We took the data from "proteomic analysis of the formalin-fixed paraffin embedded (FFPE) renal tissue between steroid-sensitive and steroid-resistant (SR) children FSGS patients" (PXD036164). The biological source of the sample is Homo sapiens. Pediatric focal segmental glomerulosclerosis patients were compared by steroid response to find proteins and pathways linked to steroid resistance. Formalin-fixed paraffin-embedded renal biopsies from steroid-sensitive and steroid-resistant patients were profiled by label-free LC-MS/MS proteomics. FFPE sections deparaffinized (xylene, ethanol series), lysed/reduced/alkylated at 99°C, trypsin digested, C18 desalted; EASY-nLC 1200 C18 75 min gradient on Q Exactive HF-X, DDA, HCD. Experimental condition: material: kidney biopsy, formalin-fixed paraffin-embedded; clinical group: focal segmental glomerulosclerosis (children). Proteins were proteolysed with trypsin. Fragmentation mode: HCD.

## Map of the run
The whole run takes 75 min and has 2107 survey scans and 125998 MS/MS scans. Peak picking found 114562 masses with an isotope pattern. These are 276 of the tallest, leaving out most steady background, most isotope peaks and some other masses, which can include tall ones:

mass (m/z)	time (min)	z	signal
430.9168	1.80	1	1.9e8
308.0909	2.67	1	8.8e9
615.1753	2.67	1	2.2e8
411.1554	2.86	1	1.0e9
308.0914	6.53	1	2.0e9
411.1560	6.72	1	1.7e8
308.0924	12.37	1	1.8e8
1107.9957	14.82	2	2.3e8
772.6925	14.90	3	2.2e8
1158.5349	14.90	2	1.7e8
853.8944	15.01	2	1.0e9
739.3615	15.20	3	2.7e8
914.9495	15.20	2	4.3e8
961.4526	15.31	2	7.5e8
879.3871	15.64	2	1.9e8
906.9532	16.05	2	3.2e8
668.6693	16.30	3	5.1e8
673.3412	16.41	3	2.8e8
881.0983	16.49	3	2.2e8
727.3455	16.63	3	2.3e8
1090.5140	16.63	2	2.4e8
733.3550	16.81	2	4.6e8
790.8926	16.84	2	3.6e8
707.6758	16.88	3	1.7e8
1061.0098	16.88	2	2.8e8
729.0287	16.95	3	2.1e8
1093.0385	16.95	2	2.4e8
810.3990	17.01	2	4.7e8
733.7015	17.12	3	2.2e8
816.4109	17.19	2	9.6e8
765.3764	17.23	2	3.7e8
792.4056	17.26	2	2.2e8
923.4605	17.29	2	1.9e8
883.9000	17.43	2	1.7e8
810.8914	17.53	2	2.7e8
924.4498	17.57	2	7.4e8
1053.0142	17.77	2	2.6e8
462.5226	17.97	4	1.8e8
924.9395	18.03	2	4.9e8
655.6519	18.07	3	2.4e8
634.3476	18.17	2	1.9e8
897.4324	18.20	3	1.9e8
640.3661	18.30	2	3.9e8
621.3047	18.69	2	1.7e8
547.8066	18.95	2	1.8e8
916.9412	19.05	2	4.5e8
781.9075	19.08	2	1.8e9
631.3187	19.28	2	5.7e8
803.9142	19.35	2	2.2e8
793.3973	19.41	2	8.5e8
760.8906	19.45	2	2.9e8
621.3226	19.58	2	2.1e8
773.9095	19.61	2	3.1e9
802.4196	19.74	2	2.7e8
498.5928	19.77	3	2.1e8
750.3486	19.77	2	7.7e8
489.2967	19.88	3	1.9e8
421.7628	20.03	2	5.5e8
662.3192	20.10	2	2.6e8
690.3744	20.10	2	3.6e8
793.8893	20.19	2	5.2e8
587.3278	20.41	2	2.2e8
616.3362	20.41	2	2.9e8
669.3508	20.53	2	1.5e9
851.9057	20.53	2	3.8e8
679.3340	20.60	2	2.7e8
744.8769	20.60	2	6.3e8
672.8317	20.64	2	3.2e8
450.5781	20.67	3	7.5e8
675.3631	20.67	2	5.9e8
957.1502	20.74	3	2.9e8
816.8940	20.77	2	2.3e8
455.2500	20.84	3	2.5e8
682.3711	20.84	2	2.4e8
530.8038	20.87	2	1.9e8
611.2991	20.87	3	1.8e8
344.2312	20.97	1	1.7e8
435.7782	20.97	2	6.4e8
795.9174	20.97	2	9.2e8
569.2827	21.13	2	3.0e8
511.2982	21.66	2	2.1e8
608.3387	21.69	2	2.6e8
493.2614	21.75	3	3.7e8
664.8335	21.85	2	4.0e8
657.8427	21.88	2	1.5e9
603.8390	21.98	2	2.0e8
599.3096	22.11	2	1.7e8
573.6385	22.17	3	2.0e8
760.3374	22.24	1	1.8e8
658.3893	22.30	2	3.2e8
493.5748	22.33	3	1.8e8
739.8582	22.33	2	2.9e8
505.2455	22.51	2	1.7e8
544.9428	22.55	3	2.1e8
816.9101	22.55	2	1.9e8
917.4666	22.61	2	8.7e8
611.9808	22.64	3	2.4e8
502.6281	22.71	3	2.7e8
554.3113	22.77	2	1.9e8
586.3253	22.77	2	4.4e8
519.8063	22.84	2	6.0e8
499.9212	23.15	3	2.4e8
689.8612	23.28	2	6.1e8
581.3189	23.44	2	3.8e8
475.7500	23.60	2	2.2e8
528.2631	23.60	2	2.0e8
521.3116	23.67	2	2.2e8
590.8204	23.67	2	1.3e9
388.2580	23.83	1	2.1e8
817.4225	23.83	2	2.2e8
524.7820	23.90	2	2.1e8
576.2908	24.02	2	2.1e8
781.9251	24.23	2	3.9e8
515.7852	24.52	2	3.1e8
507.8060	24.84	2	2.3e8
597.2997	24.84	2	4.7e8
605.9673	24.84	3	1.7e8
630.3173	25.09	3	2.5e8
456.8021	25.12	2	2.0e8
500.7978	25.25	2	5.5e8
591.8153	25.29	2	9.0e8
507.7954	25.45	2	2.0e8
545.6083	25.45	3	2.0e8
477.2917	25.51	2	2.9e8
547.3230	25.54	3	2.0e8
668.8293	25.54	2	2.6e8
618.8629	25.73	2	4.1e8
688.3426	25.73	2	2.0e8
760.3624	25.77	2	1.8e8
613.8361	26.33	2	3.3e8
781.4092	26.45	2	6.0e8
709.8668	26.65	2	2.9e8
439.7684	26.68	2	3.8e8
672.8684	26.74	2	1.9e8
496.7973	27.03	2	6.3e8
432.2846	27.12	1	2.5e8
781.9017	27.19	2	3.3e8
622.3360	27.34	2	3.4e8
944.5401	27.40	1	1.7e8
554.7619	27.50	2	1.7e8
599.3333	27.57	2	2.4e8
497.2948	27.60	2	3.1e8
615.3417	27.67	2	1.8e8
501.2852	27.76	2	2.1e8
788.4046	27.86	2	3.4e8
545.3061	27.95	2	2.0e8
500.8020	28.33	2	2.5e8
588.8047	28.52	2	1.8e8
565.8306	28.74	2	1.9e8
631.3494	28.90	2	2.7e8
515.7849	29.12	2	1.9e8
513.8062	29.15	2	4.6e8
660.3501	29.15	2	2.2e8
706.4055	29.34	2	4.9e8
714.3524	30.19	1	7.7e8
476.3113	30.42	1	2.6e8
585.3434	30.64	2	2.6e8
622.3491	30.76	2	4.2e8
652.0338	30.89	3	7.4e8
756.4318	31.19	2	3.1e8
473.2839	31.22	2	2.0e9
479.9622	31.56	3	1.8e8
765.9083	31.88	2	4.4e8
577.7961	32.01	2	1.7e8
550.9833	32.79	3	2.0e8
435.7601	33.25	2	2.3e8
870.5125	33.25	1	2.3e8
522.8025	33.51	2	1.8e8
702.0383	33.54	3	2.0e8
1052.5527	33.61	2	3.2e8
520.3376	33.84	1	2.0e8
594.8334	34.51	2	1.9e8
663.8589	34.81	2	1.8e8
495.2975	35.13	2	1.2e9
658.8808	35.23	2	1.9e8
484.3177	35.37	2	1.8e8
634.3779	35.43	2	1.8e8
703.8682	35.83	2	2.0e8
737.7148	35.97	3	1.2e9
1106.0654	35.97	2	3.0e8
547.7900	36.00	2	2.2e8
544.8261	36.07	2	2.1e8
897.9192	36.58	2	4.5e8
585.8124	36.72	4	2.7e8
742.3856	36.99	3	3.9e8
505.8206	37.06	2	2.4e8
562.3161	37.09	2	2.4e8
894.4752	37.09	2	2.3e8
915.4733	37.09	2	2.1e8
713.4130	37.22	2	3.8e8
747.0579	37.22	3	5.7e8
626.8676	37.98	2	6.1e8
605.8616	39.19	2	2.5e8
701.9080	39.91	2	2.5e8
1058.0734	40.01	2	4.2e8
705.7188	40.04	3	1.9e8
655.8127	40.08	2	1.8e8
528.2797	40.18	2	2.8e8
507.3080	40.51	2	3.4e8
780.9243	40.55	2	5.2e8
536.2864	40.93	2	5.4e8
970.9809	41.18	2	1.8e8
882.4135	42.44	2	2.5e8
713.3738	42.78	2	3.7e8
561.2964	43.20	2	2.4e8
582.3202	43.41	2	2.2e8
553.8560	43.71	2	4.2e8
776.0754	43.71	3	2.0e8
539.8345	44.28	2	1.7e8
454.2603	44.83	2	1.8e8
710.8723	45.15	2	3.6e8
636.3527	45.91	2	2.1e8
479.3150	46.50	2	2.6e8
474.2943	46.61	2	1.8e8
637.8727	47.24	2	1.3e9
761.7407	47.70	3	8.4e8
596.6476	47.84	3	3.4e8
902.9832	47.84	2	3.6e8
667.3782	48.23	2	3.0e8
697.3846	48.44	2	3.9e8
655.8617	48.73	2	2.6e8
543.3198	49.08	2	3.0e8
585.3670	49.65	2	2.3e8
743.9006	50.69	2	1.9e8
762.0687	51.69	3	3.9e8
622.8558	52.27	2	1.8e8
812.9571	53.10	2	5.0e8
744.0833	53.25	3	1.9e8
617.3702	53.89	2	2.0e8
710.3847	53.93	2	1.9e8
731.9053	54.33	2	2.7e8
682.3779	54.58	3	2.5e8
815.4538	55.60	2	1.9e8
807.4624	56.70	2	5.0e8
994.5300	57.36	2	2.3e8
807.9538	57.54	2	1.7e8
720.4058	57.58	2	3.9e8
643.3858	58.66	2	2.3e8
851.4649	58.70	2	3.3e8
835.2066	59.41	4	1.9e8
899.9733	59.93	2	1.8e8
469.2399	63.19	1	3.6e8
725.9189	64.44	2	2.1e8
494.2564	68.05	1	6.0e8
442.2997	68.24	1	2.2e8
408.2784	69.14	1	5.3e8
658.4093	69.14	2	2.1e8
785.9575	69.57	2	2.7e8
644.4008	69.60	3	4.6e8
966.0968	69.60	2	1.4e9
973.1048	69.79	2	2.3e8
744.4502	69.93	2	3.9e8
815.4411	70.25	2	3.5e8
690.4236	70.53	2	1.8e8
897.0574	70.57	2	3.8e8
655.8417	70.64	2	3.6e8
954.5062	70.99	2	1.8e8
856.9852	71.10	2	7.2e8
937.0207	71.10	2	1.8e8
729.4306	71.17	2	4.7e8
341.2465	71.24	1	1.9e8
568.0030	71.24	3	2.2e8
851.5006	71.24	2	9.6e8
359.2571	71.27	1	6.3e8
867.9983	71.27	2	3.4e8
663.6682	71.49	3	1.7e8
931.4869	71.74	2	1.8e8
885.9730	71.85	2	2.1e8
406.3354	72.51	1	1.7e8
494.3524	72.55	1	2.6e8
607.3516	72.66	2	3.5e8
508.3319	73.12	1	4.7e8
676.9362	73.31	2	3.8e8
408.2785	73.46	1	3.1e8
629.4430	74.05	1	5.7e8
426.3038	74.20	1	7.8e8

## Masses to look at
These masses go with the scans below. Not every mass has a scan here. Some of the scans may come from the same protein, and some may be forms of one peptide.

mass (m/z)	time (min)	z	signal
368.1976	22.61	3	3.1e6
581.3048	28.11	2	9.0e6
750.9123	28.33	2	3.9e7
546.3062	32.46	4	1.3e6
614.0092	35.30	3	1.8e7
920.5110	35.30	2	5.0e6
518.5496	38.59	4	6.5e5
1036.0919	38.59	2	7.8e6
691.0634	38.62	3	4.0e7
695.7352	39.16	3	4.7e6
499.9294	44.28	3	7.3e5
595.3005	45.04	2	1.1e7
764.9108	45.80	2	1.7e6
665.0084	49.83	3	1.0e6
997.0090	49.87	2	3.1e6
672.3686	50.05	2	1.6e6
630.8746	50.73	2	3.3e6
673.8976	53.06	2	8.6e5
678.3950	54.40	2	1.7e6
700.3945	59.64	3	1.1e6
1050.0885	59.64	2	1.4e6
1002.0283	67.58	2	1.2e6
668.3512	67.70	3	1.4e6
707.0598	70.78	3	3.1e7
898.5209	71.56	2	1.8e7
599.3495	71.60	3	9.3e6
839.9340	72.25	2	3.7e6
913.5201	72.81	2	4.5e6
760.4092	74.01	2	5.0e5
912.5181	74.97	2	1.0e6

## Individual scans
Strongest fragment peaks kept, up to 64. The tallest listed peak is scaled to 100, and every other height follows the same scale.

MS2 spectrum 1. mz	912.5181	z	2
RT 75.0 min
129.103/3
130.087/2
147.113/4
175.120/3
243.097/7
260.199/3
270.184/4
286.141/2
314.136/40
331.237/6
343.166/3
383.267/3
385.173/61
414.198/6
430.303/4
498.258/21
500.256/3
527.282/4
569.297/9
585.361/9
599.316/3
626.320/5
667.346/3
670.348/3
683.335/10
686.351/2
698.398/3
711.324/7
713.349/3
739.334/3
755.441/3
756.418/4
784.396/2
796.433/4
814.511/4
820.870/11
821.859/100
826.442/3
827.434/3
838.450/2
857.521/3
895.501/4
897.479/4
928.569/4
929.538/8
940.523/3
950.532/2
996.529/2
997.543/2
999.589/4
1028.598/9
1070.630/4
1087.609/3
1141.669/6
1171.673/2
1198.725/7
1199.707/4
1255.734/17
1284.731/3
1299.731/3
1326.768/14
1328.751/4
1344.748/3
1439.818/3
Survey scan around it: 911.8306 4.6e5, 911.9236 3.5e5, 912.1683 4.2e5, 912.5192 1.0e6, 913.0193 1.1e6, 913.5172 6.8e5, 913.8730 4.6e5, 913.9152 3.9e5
Rank 1: [+27.9949]-DVAAIAGGLVDAEALVALK [strong]
Source protein: NADH-ubiquinone oxidoreductase 75 kDa subunit, mitochondrial (NDUFS1, P28331)
Fragment ions: 129.103 y1-H2O | 130.087 y1-NH3 | 147.113 y1 | 243.097 b2 | 260.199 y2 | 270.184 int GLV | 286.141 a3 | 314.136 b3 | 331.237 y3 | 385.173 b4 | 430.303 y4 | 498.258 b5 | 569.297 b6 | 626.320 b7 | 683.335 b8 | 796.433 b9 | 814.511 y8 | 895.501 b10 | 929.538 y9 | 1028.598 y10 | 1141.669 y11 | 1198.725 y12 | 1255.734 y13 | 1326.768 y14

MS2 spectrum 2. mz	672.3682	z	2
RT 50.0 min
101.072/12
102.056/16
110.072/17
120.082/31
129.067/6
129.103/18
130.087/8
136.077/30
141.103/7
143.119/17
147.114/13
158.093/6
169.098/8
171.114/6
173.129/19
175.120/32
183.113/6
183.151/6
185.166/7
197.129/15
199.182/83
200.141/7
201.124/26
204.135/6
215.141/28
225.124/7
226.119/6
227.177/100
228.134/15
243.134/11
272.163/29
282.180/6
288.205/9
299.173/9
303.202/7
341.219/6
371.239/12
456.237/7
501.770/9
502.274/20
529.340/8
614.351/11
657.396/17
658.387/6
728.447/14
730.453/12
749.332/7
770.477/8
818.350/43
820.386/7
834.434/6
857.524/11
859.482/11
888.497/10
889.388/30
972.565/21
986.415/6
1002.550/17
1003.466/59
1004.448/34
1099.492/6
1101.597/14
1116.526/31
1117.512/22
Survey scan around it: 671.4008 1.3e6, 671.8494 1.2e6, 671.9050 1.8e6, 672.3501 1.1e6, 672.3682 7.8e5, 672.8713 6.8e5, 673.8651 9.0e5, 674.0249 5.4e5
Rank 1: ELEDSLQQLLR [very strong]
Source protein: Nesprin-2 (SYNE2, Q8WXH0)
Fragment ions: 101.072 immonium Q | 102.056 a1 | 158.093 y1-NH3 | 175.120 y1 | 215.141 a2 | 225.124 b2-H2O | 243.134 b2 | 288.205 y2 | 529.340 y4 | 657.396 y5 | 770.477 y6 | 857.524 y7 | 972.565 y8 | 1101.597 y9

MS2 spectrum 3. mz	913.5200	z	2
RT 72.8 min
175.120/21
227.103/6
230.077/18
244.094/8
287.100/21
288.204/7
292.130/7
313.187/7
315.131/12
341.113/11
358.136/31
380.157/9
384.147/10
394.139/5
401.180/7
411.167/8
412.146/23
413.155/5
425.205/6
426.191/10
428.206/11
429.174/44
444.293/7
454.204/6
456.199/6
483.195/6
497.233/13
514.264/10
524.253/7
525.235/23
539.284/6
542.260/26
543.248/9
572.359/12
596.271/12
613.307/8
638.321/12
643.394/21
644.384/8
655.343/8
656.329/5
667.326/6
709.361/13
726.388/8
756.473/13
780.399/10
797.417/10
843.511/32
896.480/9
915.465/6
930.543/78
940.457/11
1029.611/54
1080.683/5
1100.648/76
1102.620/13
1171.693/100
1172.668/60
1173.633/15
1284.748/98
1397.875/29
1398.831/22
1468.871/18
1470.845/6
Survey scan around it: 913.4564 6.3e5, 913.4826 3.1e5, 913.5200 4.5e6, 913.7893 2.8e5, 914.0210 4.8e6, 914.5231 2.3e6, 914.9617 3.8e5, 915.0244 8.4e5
Rank 1: NDGAAILAAVSSIAQK[+27.9949]IR [strong]
Source protein: NADH-ubiquinone oxidoreductase 75 kDa subunit, mitochondrial (NDUFS1, P28331)
Fragment ions: 175.120 y1 | 230.077 b2 | 244.094 int DGA | 287.100 b3 | 288.204 y2 | 313.187 int IAQ | 315.131 int DGAA | 341.113 b4-NH3 | 358.136 b4 | 401.180 a5 | 411.167 b5-H2O | 412.146 b5-NH3 | 429.174 b5 | 444.293 y3 | 514.264 a6 | 524.253 b6-H2O | 525.235 b6-NH3 | 542.260 b6 | 572.359 y4 | 638.321 b7-NH3 | 643.394 y5 | 655.343 b7 | 709.361 b8-NH3 | 726.388 b8 | 756.473 y6 | 780.399 b9-NH3 | 797.417 b9 | 843.511 y7 | 896.480 b10 | 930.543 y8 | 1029.611 y9 | 1100.648 y10 | 1171.693 y11 | 1284.748 y12 | 1397.875 y13 | 1468.871 y14

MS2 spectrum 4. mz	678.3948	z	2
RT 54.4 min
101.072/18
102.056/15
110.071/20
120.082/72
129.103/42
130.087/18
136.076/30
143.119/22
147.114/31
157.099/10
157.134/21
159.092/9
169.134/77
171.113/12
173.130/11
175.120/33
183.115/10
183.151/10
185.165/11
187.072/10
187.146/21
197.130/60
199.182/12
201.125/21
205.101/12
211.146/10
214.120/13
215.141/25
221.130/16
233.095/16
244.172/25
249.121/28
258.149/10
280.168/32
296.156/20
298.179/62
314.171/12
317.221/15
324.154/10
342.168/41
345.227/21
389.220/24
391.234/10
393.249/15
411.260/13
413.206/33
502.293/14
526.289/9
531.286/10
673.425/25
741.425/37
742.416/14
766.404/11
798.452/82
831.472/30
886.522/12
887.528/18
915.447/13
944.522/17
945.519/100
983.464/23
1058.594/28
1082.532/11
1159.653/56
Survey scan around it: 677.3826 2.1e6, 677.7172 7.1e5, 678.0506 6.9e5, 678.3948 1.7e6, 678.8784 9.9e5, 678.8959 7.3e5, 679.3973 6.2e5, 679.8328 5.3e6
Rank 1: PVTIFGPIADVAR [very strong]
Source protein: Tight junction protein 1 (TJP1, Q07157)
Fragment ions: 120.082 immonium F | 143.119 int VA-CO | 169.134 a2 | 171.113 int VA | 173.130 int VT-CO | 175.120 y1 | 183.115 int VT-H2O | 183.151 int PI-CO | 187.072 int AD | 187.146 int TI-CO | 197.130 b2 | 201.125 int VT | 211.146 int PI | 215.141 int TI | 280.168 b3-H2O | 298.179 b3 | 345.227 y3 | 393.249 b4-H2O | 411.260 b4 | 531.286 y5 | 741.425 y7 | 798.452 y8 | 945.519 y9 | 1058.594 y10 | 1159.653 y11

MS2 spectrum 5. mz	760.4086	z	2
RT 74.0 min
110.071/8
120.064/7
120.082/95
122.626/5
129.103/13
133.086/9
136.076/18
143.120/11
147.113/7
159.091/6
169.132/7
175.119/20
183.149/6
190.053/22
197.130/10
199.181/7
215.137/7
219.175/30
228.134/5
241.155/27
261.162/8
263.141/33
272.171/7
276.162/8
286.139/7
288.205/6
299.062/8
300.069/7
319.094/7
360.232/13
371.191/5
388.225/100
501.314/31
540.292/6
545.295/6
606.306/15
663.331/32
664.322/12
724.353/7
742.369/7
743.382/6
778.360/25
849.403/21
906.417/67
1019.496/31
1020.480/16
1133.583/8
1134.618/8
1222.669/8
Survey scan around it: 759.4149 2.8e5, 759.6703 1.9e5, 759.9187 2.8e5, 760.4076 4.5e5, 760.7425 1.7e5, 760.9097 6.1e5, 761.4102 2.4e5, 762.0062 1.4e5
Rank 1: [+27.9949]-VLFLLGADGGC[+57.0215]ITR [strong]
Source protein: NADH-ubiquinone oxidoreductase 75 kDa subunit, mitochondrial (NDUFS1, P28331)
Fragment ions: 120.082 immonium F | 175.119 y1 | 241.155 b2 | 261.162 int LF | 276.162 y2 | 360.232 a3 | 388.225 b3 | 501.314 b4 | 606.306 y5 | 663.331 y6 | 778.360 y7 | 849.403 y8 | 906.417 y9 | 1019.496 y10

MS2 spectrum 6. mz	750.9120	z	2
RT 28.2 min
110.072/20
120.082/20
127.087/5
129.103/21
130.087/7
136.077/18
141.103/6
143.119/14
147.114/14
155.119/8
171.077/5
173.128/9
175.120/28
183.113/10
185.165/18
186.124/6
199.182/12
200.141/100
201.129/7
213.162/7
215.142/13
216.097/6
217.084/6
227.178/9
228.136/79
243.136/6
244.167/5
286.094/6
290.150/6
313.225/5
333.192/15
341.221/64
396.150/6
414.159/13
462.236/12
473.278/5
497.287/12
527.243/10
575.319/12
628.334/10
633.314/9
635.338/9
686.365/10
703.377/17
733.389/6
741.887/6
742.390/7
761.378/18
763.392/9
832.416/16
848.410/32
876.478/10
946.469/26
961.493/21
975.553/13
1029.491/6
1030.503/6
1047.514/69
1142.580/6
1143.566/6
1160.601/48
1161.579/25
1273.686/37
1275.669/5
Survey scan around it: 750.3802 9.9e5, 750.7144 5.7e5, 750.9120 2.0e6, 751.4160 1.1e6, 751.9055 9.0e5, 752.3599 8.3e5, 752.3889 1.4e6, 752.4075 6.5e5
Rank 1: NILLTNEQLESAR [very strong]
Source protein: Sideroflexin-1 (SFXN1, Q9H9B4)
Fragment ions: 175.120 y1 | 199.182 int IL-CO | 200.141 a2 | 215.142 int LT | 216.097 int TN | 217.084 int ES | 227.178 int IL | 228.136 b2 | 243.136 int LE | 313.225 a3 | 333.192 y3 | 341.221 b3 | 462.236 y4 | 575.319 y5 | 628.334 y11-H2O^2 | 703.377 y6 | 742.390 parent-NH3^2 | 832.416 y7 | 946.469 y8 | 1047.514 y9 | 1142.580 y10-H2O | 1143.566 y10-NH3 | 1160.601 y10 | 1273.686 y11

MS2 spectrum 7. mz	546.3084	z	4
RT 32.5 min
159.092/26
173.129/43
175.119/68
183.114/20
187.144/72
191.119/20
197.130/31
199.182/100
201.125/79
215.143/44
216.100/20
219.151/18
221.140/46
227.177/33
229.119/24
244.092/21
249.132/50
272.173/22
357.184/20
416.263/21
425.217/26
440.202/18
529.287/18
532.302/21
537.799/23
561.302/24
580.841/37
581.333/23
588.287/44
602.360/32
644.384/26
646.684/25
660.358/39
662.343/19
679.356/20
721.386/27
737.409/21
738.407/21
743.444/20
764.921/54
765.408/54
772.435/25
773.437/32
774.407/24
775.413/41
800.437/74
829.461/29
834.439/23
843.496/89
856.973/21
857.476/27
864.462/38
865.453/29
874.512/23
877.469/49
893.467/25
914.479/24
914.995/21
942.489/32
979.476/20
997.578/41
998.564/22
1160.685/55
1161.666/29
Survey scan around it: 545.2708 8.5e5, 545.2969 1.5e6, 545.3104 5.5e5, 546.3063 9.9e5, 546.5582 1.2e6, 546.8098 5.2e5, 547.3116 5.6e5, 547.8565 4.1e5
Rank 1: ILQDIASGSHPFSQVLK[+14.0157]EAK [very weak]; ILQDIASGSHPFSQVLKE[+14.0157]AK [very weak]
The peaks do not settle the modification site.
Source protein: NADH-ubiquinone oxidoreductase 75 kDa subunit, mitochondrial (NDUFS1, P28331), if the peptide is right
Fragment ions (best match): 199.182 a2 | 201.125 y2-NH3 | 216.100 int ASG | 227.177 b2 | 532.302 y9^2 | 580.841 y10^2 | 679.356 b19^3 | 721.386 y13^2 | 764.921 y14^2 | 800.437 y15^2 | 856.973 y16^2 | 857.476 y16^2 iso1 | 914.479 y17^2 | 1160.685 y10

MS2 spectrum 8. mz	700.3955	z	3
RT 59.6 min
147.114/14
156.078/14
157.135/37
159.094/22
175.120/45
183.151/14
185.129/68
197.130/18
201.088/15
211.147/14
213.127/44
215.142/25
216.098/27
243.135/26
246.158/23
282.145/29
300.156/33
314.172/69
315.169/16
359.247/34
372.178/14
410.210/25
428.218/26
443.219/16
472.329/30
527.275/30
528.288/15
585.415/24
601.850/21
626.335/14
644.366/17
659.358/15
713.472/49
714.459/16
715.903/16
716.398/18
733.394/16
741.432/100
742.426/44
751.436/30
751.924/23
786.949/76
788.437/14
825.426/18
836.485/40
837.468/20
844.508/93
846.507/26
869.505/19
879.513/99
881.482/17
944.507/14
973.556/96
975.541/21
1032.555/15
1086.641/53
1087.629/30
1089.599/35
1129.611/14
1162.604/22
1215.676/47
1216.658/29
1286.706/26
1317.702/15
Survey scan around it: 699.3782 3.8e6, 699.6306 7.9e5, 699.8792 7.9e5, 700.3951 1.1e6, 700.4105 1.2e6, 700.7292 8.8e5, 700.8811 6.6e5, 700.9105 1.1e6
Rank 1: [+27.9949]-IASQVAALDLGYKPGVEAIR [strong]; IAS[+27.9949]QVAALDLGYKPGVEAIR [very weak]
The peaks do not settle the modification site.
Source protein: NADH-ubiquinone oxidoreductase 75 kDa subunit, mitochondrial (NDUFS1, P28331)
Fragment ions (best match): 175.120 y1 | 185.129 a2 | 201.088 int EA | 213.127 b2 | 216.098 int SQ | 282.145 b3-H2O | 300.156 b3 | 314.172 y6-NH3^2 | 315.169 int SQV | 410.210 b4-H2O | 428.218 b4 | 527.275 b5 | 601.850 y11^2 | 644.366 y6 | 659.358 y12^2 | 715.903 y13^2 | 716.398 y13^2 iso1 | 741.432 y7 | 742.426 y14-H2O^2 | 751.436 y14^2 | 786.949 y15^2 | 836.485 y16^2 | 869.505 y8 | 1089.599 y10 | 1317.702 y12

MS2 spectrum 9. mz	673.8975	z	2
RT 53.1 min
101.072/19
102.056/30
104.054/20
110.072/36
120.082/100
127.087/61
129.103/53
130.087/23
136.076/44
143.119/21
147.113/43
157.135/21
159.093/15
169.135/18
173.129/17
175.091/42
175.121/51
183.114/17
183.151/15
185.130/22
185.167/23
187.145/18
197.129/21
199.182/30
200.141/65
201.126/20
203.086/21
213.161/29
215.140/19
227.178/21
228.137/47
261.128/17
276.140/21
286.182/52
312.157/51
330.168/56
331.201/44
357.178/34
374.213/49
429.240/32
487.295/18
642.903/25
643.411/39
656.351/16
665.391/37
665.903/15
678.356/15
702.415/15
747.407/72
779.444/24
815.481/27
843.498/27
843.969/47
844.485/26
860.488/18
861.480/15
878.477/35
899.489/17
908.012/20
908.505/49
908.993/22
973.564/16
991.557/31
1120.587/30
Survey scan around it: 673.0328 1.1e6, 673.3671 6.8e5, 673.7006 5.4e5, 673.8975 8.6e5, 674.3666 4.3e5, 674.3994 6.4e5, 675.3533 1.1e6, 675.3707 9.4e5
Rank 1: LLM[+15.9949]LLPVGYPSK [very strong]
Source protein: Iodotyrosine deiodinase 1 (IYD, Q6PHW0)
Fragment ions: 104.054 immonium M | 129.103 y1-H2O | 130.087 y1-NH3 | 136.076 immonium Y | 147.113 y1 | 199.182 a2 | 227.178 b2 | 331.201 y3 | 374.213 b3 | 487.295 b4 | 665.391 parent-NH3^2 | 747.407 y7 | 860.488 y8 | 973.564 y9 | 1120.587 y10

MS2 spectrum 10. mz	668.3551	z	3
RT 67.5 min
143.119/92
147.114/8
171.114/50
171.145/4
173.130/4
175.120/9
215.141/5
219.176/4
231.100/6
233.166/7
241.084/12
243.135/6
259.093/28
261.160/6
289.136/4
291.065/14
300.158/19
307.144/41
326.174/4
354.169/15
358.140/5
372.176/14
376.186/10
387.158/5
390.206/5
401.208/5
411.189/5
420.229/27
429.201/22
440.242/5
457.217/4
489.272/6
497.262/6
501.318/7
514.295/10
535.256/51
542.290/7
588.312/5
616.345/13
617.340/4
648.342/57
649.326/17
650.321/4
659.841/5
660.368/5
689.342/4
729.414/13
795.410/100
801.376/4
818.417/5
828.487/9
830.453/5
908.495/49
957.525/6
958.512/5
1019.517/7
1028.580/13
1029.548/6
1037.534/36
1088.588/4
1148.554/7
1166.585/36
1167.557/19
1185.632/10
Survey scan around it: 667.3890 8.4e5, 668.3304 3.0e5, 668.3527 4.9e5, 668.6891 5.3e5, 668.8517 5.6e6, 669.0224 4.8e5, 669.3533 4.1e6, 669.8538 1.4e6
Rank 1: FISNEQVPMEVIDNVIR [strong]
Source protein: Iodotyrosine deiodinase 1 (IYD, Q6PHW0)
Fragment ions: 175.120 y1 | 233.166 a2 | 261.160 b2 | 300.158 y5-NH3^2 | 501.318 y4 | 616.345 y5 | 729.414 y6 | 801.376 b7-NH3 | 818.417 b7 | 828.487 y7 | 957.525 y8 | 1088.588 y9 | 1185.632 y10
Likely interfering peptide: GIEELFLDLC[+57.0215]K, 2+, precursor 668.85. Ions: 147.114 y1 | 171.114 b2 | 307.144 y2 | 420.229 y3 | 429.201 b4 | 535.256 y4 | 648.342 y5 | 795.410 y6 | 908.495 y7 | 1037.534 y8 | 1166.585 y9

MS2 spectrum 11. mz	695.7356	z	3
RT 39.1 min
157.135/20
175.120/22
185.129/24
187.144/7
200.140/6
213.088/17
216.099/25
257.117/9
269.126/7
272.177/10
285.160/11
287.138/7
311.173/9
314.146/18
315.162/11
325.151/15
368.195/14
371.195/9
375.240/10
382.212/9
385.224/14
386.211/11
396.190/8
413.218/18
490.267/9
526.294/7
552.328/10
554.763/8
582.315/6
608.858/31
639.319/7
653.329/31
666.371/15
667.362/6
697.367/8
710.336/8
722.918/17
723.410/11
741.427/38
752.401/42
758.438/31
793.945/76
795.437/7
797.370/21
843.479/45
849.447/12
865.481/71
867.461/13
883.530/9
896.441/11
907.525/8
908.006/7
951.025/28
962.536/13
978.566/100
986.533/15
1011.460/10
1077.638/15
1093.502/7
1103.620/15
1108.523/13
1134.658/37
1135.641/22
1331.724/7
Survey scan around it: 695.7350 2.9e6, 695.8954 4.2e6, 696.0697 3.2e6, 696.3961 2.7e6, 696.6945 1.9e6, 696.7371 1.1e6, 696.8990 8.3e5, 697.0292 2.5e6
Rank 1: IASQVAALDLGYK[+14.0157]PGVEAIR [strong]
Source protein: NADH-ubiquinone oxidoreductase 75 kDa subunit, mitochondrial (NDUFS1, P28331)
Fragment ions: 157.135 a2 | 175.120 y1 | 185.129 b2 | 269.126 int ASQ-H2O | 287.138 int ASQ | 371.195 int AALD | 382.212 b4-H2O | 608.858 y11^2 | 666.371 y12^2 | 722.918 y13^2 | 723.410 y7-H2O | 741.427 y7 | 758.438 y14^2 | 793.945 y15^2 | 843.479 y16^2 | 883.530 y8 | 907.525 y17^2 | 951.025 y18^2 | 986.533 y19^2 | 1103.620 y10 | 1331.724 y12

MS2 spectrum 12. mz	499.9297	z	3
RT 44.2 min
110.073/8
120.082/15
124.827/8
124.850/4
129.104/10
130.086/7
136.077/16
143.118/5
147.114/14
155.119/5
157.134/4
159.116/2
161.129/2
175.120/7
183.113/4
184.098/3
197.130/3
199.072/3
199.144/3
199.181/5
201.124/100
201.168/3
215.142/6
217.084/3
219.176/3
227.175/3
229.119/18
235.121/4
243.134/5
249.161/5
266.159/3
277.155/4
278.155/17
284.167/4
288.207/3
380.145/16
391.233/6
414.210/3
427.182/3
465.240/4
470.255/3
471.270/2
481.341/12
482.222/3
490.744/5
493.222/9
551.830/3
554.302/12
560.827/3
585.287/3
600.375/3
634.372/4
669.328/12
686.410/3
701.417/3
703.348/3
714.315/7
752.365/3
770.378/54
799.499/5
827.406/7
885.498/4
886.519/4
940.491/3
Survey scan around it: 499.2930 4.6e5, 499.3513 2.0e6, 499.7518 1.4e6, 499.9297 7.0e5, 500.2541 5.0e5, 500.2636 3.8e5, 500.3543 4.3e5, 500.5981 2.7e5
Rank 1: ESVELLLEDWHK [strong]
Source protein: Nesprin-2 (SYNE2, Q8WXH0)
Fragment ions: 110.073 immonium H | 129.104 y1-H2O | 130.086 y1-NH3 | 147.114 y1 | 199.072 b2-H2O | 217.084 b2 | 284.167 y2 | 414.210 y6^2 | 427.182 b4-H2O | 470.255 y3 | 585.287 y4 | 714.315 y5 | 827.406 y6 | 940.491 y7

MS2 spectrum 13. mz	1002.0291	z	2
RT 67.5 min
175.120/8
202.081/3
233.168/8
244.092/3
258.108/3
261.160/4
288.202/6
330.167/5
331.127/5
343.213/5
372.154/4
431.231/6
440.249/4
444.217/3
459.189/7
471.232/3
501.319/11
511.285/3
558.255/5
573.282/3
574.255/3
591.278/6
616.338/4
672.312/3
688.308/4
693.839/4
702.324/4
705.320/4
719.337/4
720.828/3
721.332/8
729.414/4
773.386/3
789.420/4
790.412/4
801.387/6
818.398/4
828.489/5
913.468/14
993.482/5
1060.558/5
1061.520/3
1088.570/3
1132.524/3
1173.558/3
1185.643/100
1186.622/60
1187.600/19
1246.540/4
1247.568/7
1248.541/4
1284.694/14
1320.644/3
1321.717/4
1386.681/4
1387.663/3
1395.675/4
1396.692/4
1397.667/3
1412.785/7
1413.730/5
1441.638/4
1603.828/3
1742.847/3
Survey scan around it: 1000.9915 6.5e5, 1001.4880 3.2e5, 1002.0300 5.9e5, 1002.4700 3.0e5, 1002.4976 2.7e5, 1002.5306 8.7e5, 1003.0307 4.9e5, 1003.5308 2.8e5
The same neutral mass as scan 10, in a different charge state and at about the same time. Shared peaks include that scan's b7, y1, y4, y5, y6, y7, y9 and y10.
Rank 1: FISNEQVPMEVIDNVIR [very strong]
Source protein: Iodotyrosine deiodinase 1 (IYD, Q6PHW0)
Fragment ions: 175.120 y1 | 202.081 int SN | 233.168 a2 | 244.092 int NE | 258.108 int EQ | 261.160 b2 | 288.202 y2 | 444.217 b4-H2O | 501.319 y4 | 574.255 b5-NH3 | 591.278 b5 | 616.338 y5 | 719.337 b6 | 729.414 y6 | 790.412 a7 | 801.387 b7-NH3 | 818.398 b7 | 828.489 y7 | 1088.570 y9 | 1185.643 y10 | 1284.694 y11 | 1742.847 y15

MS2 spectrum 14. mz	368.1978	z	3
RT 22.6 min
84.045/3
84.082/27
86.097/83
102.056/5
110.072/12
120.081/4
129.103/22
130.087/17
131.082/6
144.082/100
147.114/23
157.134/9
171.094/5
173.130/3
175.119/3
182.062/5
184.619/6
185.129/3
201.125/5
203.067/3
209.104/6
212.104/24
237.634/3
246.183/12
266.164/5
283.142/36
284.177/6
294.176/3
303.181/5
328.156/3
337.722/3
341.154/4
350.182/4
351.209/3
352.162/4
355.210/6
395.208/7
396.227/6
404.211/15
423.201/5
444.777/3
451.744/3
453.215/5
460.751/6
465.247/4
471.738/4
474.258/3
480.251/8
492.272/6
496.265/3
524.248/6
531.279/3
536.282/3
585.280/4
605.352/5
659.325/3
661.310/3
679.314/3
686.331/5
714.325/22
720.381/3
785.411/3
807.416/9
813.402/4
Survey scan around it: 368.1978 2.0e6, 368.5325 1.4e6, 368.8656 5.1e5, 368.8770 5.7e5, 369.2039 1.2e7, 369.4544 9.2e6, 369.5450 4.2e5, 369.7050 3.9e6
Rank 1: [-17.0265]-QALSTETGKGK [weak]
Source protein: WD repeat-containing protein 25 (WDR25, Q64LD2), if the peptide is right
Fragment ions: 84.045 a1 | 86.097 immonium L/I | 130.087 y1-NH3 | 147.114 y1 | 395.208 y8-H2O^2 | 404.211 y8^2 | 451.744 y9-H2O^2 | 460.751 y9^2 | 496.265 y10^2 | 686.331 a7 | 714.325 b7 | 720.381 y7 | 807.416 y8

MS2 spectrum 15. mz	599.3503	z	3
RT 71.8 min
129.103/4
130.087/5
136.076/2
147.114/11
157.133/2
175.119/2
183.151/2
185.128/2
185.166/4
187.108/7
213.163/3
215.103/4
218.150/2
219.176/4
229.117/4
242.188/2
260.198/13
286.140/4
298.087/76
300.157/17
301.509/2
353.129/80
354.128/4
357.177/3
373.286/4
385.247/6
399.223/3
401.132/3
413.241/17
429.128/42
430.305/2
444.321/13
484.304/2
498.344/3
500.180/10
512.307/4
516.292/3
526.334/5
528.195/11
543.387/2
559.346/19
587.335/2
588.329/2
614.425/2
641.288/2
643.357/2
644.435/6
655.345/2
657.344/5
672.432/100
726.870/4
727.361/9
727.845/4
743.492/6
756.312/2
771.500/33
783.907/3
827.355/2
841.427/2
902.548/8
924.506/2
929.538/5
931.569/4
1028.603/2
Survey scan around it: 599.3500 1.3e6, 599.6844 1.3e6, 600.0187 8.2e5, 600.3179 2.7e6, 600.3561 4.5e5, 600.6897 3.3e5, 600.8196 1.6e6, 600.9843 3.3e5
Against scan 1, the neutral mass is about 27.99 Da lighter. Shared peaks include that scan's y1, y2, y4, y9 and y10. Shifted by that mass: that scan's b2 to 215.103, b3 to 286.140, b4 to 357.177, b8 to 655.345.
Rank 1: DVAAIAGGLVDAEALVALK [strong]
Source protein: NADH-ubiquinone oxidoreductase 75 kDa subunit, mitochondrial (NDUFS1, P28331)
Fragment ions: 129.103 y1-H2O | 130.087 y1-NH3 | 147.114 y1 | 187.108 a2 | 215.103 b2 | 242.188 y2-H2O | 260.198 y2 | 286.140 b3 | 357.177 b4 | 430.305 y4 | 543.387 y5 | 614.425 y6 | 655.345 b8 | 929.538 y9 | 1028.603 y10

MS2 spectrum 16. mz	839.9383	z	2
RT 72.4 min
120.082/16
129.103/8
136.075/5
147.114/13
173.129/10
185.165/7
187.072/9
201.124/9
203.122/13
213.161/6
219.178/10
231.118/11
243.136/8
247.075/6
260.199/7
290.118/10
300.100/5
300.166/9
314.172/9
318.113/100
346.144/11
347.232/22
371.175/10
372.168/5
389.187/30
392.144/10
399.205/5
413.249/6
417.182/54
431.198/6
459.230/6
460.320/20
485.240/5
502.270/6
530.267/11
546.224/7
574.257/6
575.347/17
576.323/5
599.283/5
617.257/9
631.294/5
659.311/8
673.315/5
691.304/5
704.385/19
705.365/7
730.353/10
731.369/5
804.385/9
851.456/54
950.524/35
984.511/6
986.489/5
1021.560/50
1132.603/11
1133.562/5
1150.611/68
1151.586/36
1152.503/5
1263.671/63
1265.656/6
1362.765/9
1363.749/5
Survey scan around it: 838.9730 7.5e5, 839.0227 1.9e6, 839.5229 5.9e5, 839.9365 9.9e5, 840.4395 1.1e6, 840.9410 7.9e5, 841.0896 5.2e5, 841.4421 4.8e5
Rank 1: SIMTYVAQFLQYSK [weak]
Source protein: Nesprin-2 (SYNE2, Q8WXH0), if the peptide is right
Fragment ions: 120.082 immonium F | 129.103 y1-H2O | 136.075 immonium Y | 147.114 y1 | 173.129 a2 | 201.124 b2 | 731.369 y12-NH3^2 | 984.511 y8

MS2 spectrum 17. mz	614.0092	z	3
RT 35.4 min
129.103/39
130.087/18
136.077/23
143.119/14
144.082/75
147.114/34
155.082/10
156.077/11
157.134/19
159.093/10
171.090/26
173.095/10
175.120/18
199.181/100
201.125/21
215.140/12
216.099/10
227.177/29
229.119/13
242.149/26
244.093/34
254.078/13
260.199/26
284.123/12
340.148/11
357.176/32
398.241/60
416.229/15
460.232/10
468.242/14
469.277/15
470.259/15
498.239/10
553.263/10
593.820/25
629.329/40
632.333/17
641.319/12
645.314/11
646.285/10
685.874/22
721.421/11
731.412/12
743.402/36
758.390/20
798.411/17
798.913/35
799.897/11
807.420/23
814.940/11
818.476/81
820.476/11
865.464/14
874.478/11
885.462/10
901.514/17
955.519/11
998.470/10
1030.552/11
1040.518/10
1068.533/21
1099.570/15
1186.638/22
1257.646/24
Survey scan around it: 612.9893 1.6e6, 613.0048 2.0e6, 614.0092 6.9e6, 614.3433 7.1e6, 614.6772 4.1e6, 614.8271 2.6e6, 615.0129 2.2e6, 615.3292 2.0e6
Rank 1: ILQDIASGSHPFSQVLK [very strong]
Source protein: NADH-ubiquinone oxidoreductase 75 kDa subunit, mitochondrial (NDUFS1, P28331)
Fragment ions: 129.103 y1-H2O | 130.087 y1-NH3 | 147.114 y1 | 199.181 a2 | 201.125 int DI-CO | 216.099 int SQ | 227.177 b2 | 229.119 int DI | 242.149 int LQ | 244.093 int QD | 260.199 y2 | 357.176 int LQD | 470.259 b4 | 593.820 y11^2 | 629.329 y12^2 | 685.874 y13^2 | 721.421 y6 | 743.402 y14^2 | 798.411 y15-H2O^2 | 798.913 y15-NH3^2 | 807.420 y15^2 | 818.476 y7 | 885.462 b9 | 955.519 y8 | 1099.570 y10 | 1186.638 y11 | 1257.646 y12

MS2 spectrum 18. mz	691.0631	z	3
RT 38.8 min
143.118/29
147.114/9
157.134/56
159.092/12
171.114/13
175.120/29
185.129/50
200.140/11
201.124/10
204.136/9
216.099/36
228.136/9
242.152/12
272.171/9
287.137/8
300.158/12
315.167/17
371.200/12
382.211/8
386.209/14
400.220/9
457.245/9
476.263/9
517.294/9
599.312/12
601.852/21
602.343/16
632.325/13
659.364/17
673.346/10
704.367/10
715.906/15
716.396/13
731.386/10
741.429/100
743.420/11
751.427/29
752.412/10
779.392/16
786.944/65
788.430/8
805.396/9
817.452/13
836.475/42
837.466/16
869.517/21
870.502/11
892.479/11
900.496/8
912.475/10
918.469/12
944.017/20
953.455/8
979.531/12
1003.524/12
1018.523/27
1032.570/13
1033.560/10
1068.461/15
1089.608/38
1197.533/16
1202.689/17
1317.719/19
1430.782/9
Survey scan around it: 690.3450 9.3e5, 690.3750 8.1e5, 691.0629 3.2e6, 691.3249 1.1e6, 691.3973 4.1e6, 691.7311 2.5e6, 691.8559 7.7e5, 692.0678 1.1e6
Compared with scan 11, this peptide measures about 14.02 Da lighter. Recurring here: scan 11's b2, y1 and y7. Shifted by that mass, divided by the ion's charge: that scan's y8 to 869.517, y10 to 1089.608, y11^2 to 601.852, y12 to 1317.719, y12^2 to 659.364.
Rank 1: IASQVAALDLGYKPGVEAIR [very strong]
Source protein: NADH-ubiquinone oxidoreductase 75 kDa subunit, mitochondrial (NDUFS1, P28331)
Fragment ions: 143.118 int VA-CO | 157.134 a2 | 171.114 int VA | 175.120 y1 | 185.129 b2 | 200.140 int QV-CO | 216.099 int SQ | 228.136 int QV | 242.152 int VAA | 287.137 int ASQ | 300.158 int ALD | 315.167 int SQV | 382.211 b4-H2O | 400.220 b4 | 601.852 y11^2 | 659.364 y12^2 | 715.906 y13^2 | 741.429 y7 | 751.427 y14^2 | 786.944 y15^2 | 836.475 y16^2 | 869.517 y8 | 892.479 b18^2 | 900.496 y17^2 | 944.017 y18^2 | 979.531 y19^2 | 1032.570 y9 | 1089.608 y10 | 1202.689 y11 | 1317.719 y12 | 1430.782 y13

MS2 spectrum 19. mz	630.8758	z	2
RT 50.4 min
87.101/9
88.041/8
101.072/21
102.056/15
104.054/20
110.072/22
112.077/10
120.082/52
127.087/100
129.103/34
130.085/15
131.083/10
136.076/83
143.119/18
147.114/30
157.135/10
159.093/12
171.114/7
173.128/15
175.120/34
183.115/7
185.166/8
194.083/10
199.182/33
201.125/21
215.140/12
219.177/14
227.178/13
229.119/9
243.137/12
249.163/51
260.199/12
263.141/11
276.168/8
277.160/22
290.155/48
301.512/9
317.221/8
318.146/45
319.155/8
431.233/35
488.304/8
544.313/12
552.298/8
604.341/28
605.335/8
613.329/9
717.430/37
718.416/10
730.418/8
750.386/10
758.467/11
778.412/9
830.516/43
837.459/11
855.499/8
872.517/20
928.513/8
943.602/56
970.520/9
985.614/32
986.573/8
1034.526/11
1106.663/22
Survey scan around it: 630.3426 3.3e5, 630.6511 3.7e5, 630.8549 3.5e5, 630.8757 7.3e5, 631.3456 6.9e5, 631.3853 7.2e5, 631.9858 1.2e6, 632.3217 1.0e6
Rank 1: [+57.0215]-PYLLISTQIR [strong]
Source protein: GTP cyclohydrolase 1 feedback regulatory protein (GCHFR, P30047)
Fragment ions: 101.072 immonium Q | 127.087 a1 | 136.076 immonium Y | 173.128 int IS-CO | 175.120 y1 | 183.115 int IS-H2O | 199.182 int LL-CO | 201.125 int IS | 227.178 int LL | 290.155 a2 | 318.146 b2 | 431.233 b3 | 544.313 b4 | 604.341 y5 | 717.430 y6 | 830.516 y7 | 943.602 y8 | 1106.663 y9

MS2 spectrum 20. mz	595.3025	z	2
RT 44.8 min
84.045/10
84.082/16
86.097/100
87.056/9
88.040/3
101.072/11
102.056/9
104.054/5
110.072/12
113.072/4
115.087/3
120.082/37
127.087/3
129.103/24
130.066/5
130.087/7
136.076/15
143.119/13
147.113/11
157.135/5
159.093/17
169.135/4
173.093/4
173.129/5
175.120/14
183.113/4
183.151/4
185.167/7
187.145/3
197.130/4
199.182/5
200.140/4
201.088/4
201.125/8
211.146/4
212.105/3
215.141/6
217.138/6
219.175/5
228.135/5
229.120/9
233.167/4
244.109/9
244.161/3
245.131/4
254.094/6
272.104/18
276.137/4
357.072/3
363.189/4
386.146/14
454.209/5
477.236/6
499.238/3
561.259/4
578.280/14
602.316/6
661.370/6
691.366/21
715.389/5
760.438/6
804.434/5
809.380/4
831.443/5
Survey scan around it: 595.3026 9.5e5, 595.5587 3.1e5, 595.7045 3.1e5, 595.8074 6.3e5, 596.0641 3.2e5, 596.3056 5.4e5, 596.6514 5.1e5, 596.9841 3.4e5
Rank 1: [+27.9949]-GWNILTNSEK [strong]
Source protein: NADH-ubiquinone oxidoreductase 75 kDa subunit, mitochondrial (NDUFS1, P28331)
Fragment ions: 84.045 immonium E-H2O | 84.082 immonium K-NH3 | 86.097 immonium L/I | 87.056 immonium N | 102.056 immonium E | 129.103 y1-H2O | 130.087 y1-NH3 | 147.113 y1 | 159.093 immonium W | 187.145 int LT-CO | 197.130 int LT-H2O | 200.140 int NI-CO | 215.141 int LT | 228.135 int NI | 244.109 a2 | 254.094 b2-H2O | 272.104 b2 | 363.189 y3 | 386.146 b3 | 477.236 y4 | 499.238 b4 | 561.259 y5-NH3 | 578.280 y5 | 691.366 y6

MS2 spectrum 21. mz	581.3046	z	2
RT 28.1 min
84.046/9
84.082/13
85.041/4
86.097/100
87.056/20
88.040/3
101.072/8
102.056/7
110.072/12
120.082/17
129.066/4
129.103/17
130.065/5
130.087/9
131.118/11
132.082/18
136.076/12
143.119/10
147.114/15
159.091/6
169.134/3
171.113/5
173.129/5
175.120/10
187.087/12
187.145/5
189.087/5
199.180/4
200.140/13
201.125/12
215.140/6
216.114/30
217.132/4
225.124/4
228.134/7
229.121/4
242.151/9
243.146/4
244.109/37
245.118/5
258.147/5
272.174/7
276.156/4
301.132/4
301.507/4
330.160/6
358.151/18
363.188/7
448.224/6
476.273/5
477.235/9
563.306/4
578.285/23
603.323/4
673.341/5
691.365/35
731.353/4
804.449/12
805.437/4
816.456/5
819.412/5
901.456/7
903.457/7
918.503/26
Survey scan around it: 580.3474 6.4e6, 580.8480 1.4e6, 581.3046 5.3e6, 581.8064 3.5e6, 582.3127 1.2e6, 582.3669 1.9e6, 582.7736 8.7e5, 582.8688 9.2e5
Against scan 20, the neutral mass is about 28.00 Da lighter. Shared peaks include scan 20's y1, y3, y4, y5 and y6. Shifted by that mass: scan 20's b2 to 244.109, b3 to 358.151.
Rank 1: GWNILTNSEK [very strong]
Source protein: NADH-ubiquinone oxidoreductase 75 kDa subunit, mitochondrial (NDUFS1, P28331)
Fragment ions: 84.046 immonium E-H2O | 84.082 immonium K-NH3 | 86.097 immonium L/I | 87.056 immonium N | 102.056 immonium E | 129.103 y1-H2O | 130.087 y1-NH3 | 147.114 y1 | 159.091 immonium W | 187.145 int LT-CO | 200.140 int NI-CO | 215.140 int LT | 216.114 a2 | 228.134 int NI | 244.109 b2 | 258.147 y2-H2O | 276.156 y2 | 301.132 int WN | 330.160 a3 | 358.151 b3 | 363.188 y3 | 477.235 y4 | 578.285 y5 | 691.365 y6 | 804.449 y7 | 901.456 y8-NH3 | 918.503 y8

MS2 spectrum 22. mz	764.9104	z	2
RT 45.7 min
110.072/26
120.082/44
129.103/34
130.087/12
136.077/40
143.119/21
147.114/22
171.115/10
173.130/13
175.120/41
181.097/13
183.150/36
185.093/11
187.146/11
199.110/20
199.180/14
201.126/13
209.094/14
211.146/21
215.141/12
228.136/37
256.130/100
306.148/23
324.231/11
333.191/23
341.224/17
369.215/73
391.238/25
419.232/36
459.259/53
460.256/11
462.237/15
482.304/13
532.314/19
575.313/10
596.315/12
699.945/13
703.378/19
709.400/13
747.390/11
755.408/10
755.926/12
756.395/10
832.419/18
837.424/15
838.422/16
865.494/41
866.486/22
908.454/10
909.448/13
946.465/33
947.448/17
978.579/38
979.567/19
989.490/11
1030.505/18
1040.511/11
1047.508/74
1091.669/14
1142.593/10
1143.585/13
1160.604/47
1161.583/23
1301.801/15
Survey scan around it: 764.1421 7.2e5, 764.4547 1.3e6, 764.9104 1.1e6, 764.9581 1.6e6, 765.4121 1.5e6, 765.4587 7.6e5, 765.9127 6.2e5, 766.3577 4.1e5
Relative to scan 6, this peptide measures about 28.00 Da heavier. The peaks in common include scan 6's y3, y4, y5, y6, y7, y8, y9 and y10. Shifted by that mass: that scan's b2 to 256.130, b3 to 369.215.
Rank 1: [+27.9949]-NILLTNEQLESAR [strong]
Source protein: Sideroflexin-1 (SFXN1, Q9H9B4)
Fragment ions: 175.120 y1 | 228.136 a2 | 256.130 b2 | 333.191 y3 | 341.224 a3 | 369.215 b3 | 462.237 y4 | 482.304 b4 | 575.313 y5 | 703.378 y6 | 756.395 parent-NH3^2 | 832.419 y7 | 946.465 y8 | 1047.508 y9 | 1142.593 y10-H2O | 1143.585 y10-NH3 | 1160.604 y10

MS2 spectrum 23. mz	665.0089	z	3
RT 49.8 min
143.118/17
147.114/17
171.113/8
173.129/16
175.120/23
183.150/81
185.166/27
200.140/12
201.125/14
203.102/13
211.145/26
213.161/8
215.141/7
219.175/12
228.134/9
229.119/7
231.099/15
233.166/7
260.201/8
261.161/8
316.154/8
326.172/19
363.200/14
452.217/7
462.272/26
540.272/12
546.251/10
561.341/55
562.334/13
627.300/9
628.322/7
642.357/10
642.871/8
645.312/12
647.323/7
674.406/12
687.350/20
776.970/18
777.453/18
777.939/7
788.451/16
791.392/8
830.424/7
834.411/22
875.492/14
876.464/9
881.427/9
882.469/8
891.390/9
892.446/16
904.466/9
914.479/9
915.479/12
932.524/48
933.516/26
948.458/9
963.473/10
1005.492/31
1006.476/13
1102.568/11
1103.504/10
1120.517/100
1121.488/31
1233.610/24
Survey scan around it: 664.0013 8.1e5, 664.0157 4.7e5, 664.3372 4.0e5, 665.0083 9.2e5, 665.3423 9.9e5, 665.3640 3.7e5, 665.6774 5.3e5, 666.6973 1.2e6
Rank 1: TESIDVMDAVGSNIVVSTR [very strong]
Source protein: NADH-ubiquinone oxidoreductase 75 kDa subunit, mitochondrial (NDUFS1, P28331)
Fragment ions: 175.120 y1 | 203.102 a2 | 228.134 int AVG | 231.099 b2 | 316.154 int SID | 363.200 y3 | 462.272 y4 | 546.251 b5 | 561.341 y5 | 627.300 b6-H2O | 645.312 b6 | 674.406 y6 | 788.451 y7 | 875.492 y8 | 891.390 b8 | 915.479 y9-NH3 | 932.524 y9

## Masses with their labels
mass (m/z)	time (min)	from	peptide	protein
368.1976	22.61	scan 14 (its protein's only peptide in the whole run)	[-17.0265]-QALSTETGKGK (uncertain)	WDR25, if the peptide is right (rests on one peptide)
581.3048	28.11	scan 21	GWNILTNSEK	NDUFS1
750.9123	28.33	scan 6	NILLTNEQLESAR	SFXN1
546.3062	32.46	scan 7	ILQDIASGSHPFSQVLK[+14.0157]EAK (only a guess)	NDUFS1, if the peptide is right
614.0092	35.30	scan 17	ILQDIASGSHPFSQVLK	NDUFS1
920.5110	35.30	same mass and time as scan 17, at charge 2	ILQDIASGSHPFSQVLK	NDUFS1
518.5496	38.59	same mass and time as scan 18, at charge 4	IASQVAALDLGYKPGVEAIR	NDUFS1
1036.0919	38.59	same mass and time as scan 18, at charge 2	IASQVAALDLGYKPGVEAIR	NDUFS1
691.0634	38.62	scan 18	IASQVAALDLGYKPGVEAIR	NDUFS1
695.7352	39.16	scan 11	IASQVAALDLGYK[+14.0157]PGVEAIR	NDUFS1
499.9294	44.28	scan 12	ESVELLLEDWHK	SYNE2
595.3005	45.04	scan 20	[+27.9949]-GWNILTNSEK	NDUFS1
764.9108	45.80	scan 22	[+27.9949]-NILLTNEQLESAR	SFXN1
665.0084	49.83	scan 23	TESIDVMDAVGSNIVVSTR	NDUFS1
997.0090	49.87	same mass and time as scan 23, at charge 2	TESIDVMDAVGSNIVVSTR	NDUFS1
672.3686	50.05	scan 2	ELEDSLQQLLR	SYNE2
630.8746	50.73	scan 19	[+57.0215]-PYLLISTQIR	GCHFR
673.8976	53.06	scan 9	LLM[+15.9949]LLPVGYPSK	IYD
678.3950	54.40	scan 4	PVTIFGPIADVAR	TJP1
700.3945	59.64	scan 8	[+27.9949]-IASQVAALDLGYKPGVEAIR (site uncertain)	NDUFS1
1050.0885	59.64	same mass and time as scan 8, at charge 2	[+27.9949]-IASQVAALDLGYKPGVEAIR (site uncertain)	NDUFS1
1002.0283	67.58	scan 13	FISNEQVPMEVIDNVIR	IYD
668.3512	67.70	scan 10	FISNEQVPMEVIDNVIR	IYD
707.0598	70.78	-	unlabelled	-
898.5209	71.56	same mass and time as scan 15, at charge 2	DVAAIAGGLVDAEALVALK	NDUFS1
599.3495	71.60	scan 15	DVAAIAGGLVDAEALVALK	NDUFS1
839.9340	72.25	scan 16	SIMTYVAQFLQYSK (uncertain)	SYNE2, if the peptide is right
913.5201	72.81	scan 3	NDGAAILAAVSSIAQK[+27.9949]IR	NDUFS1
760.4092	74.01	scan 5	[+27.9949]-VLFLLGADGGC[+57.0215]ITR	NDUFS1
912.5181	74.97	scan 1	[+27.9949]-DVAAIAGGLVDAEALVALK	NDUFS1

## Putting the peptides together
- Scans 1, 3, 5, 8, 11, 15, 17, 18, 20, 21 and 23: 7 peptides of NADH-ubiquinone oxidoreductase 75 kDa subunit, mitochondrial (NDUFS1, P28331). These scans cover residues 99-108, 248-266, 337-355, 451-467, 484-501, 519-538 and 544-557 of its 727 residues. Scan 7 may belong here too.
- Scans 2 and 12: 2 peptides of Nesprin-2 (SYNE2, Q8WXH0). These scans cover residues 513-524 and 1937-1947 of its 6885 residues. Scan 16 may belong here too.
- Scans 9, 10 and 13: 2 peptides of Iodotyrosine deiodinase 1 (IYD, Q6PHW0). These scans cover residues 105-121 and 259-270 of its 289 residues.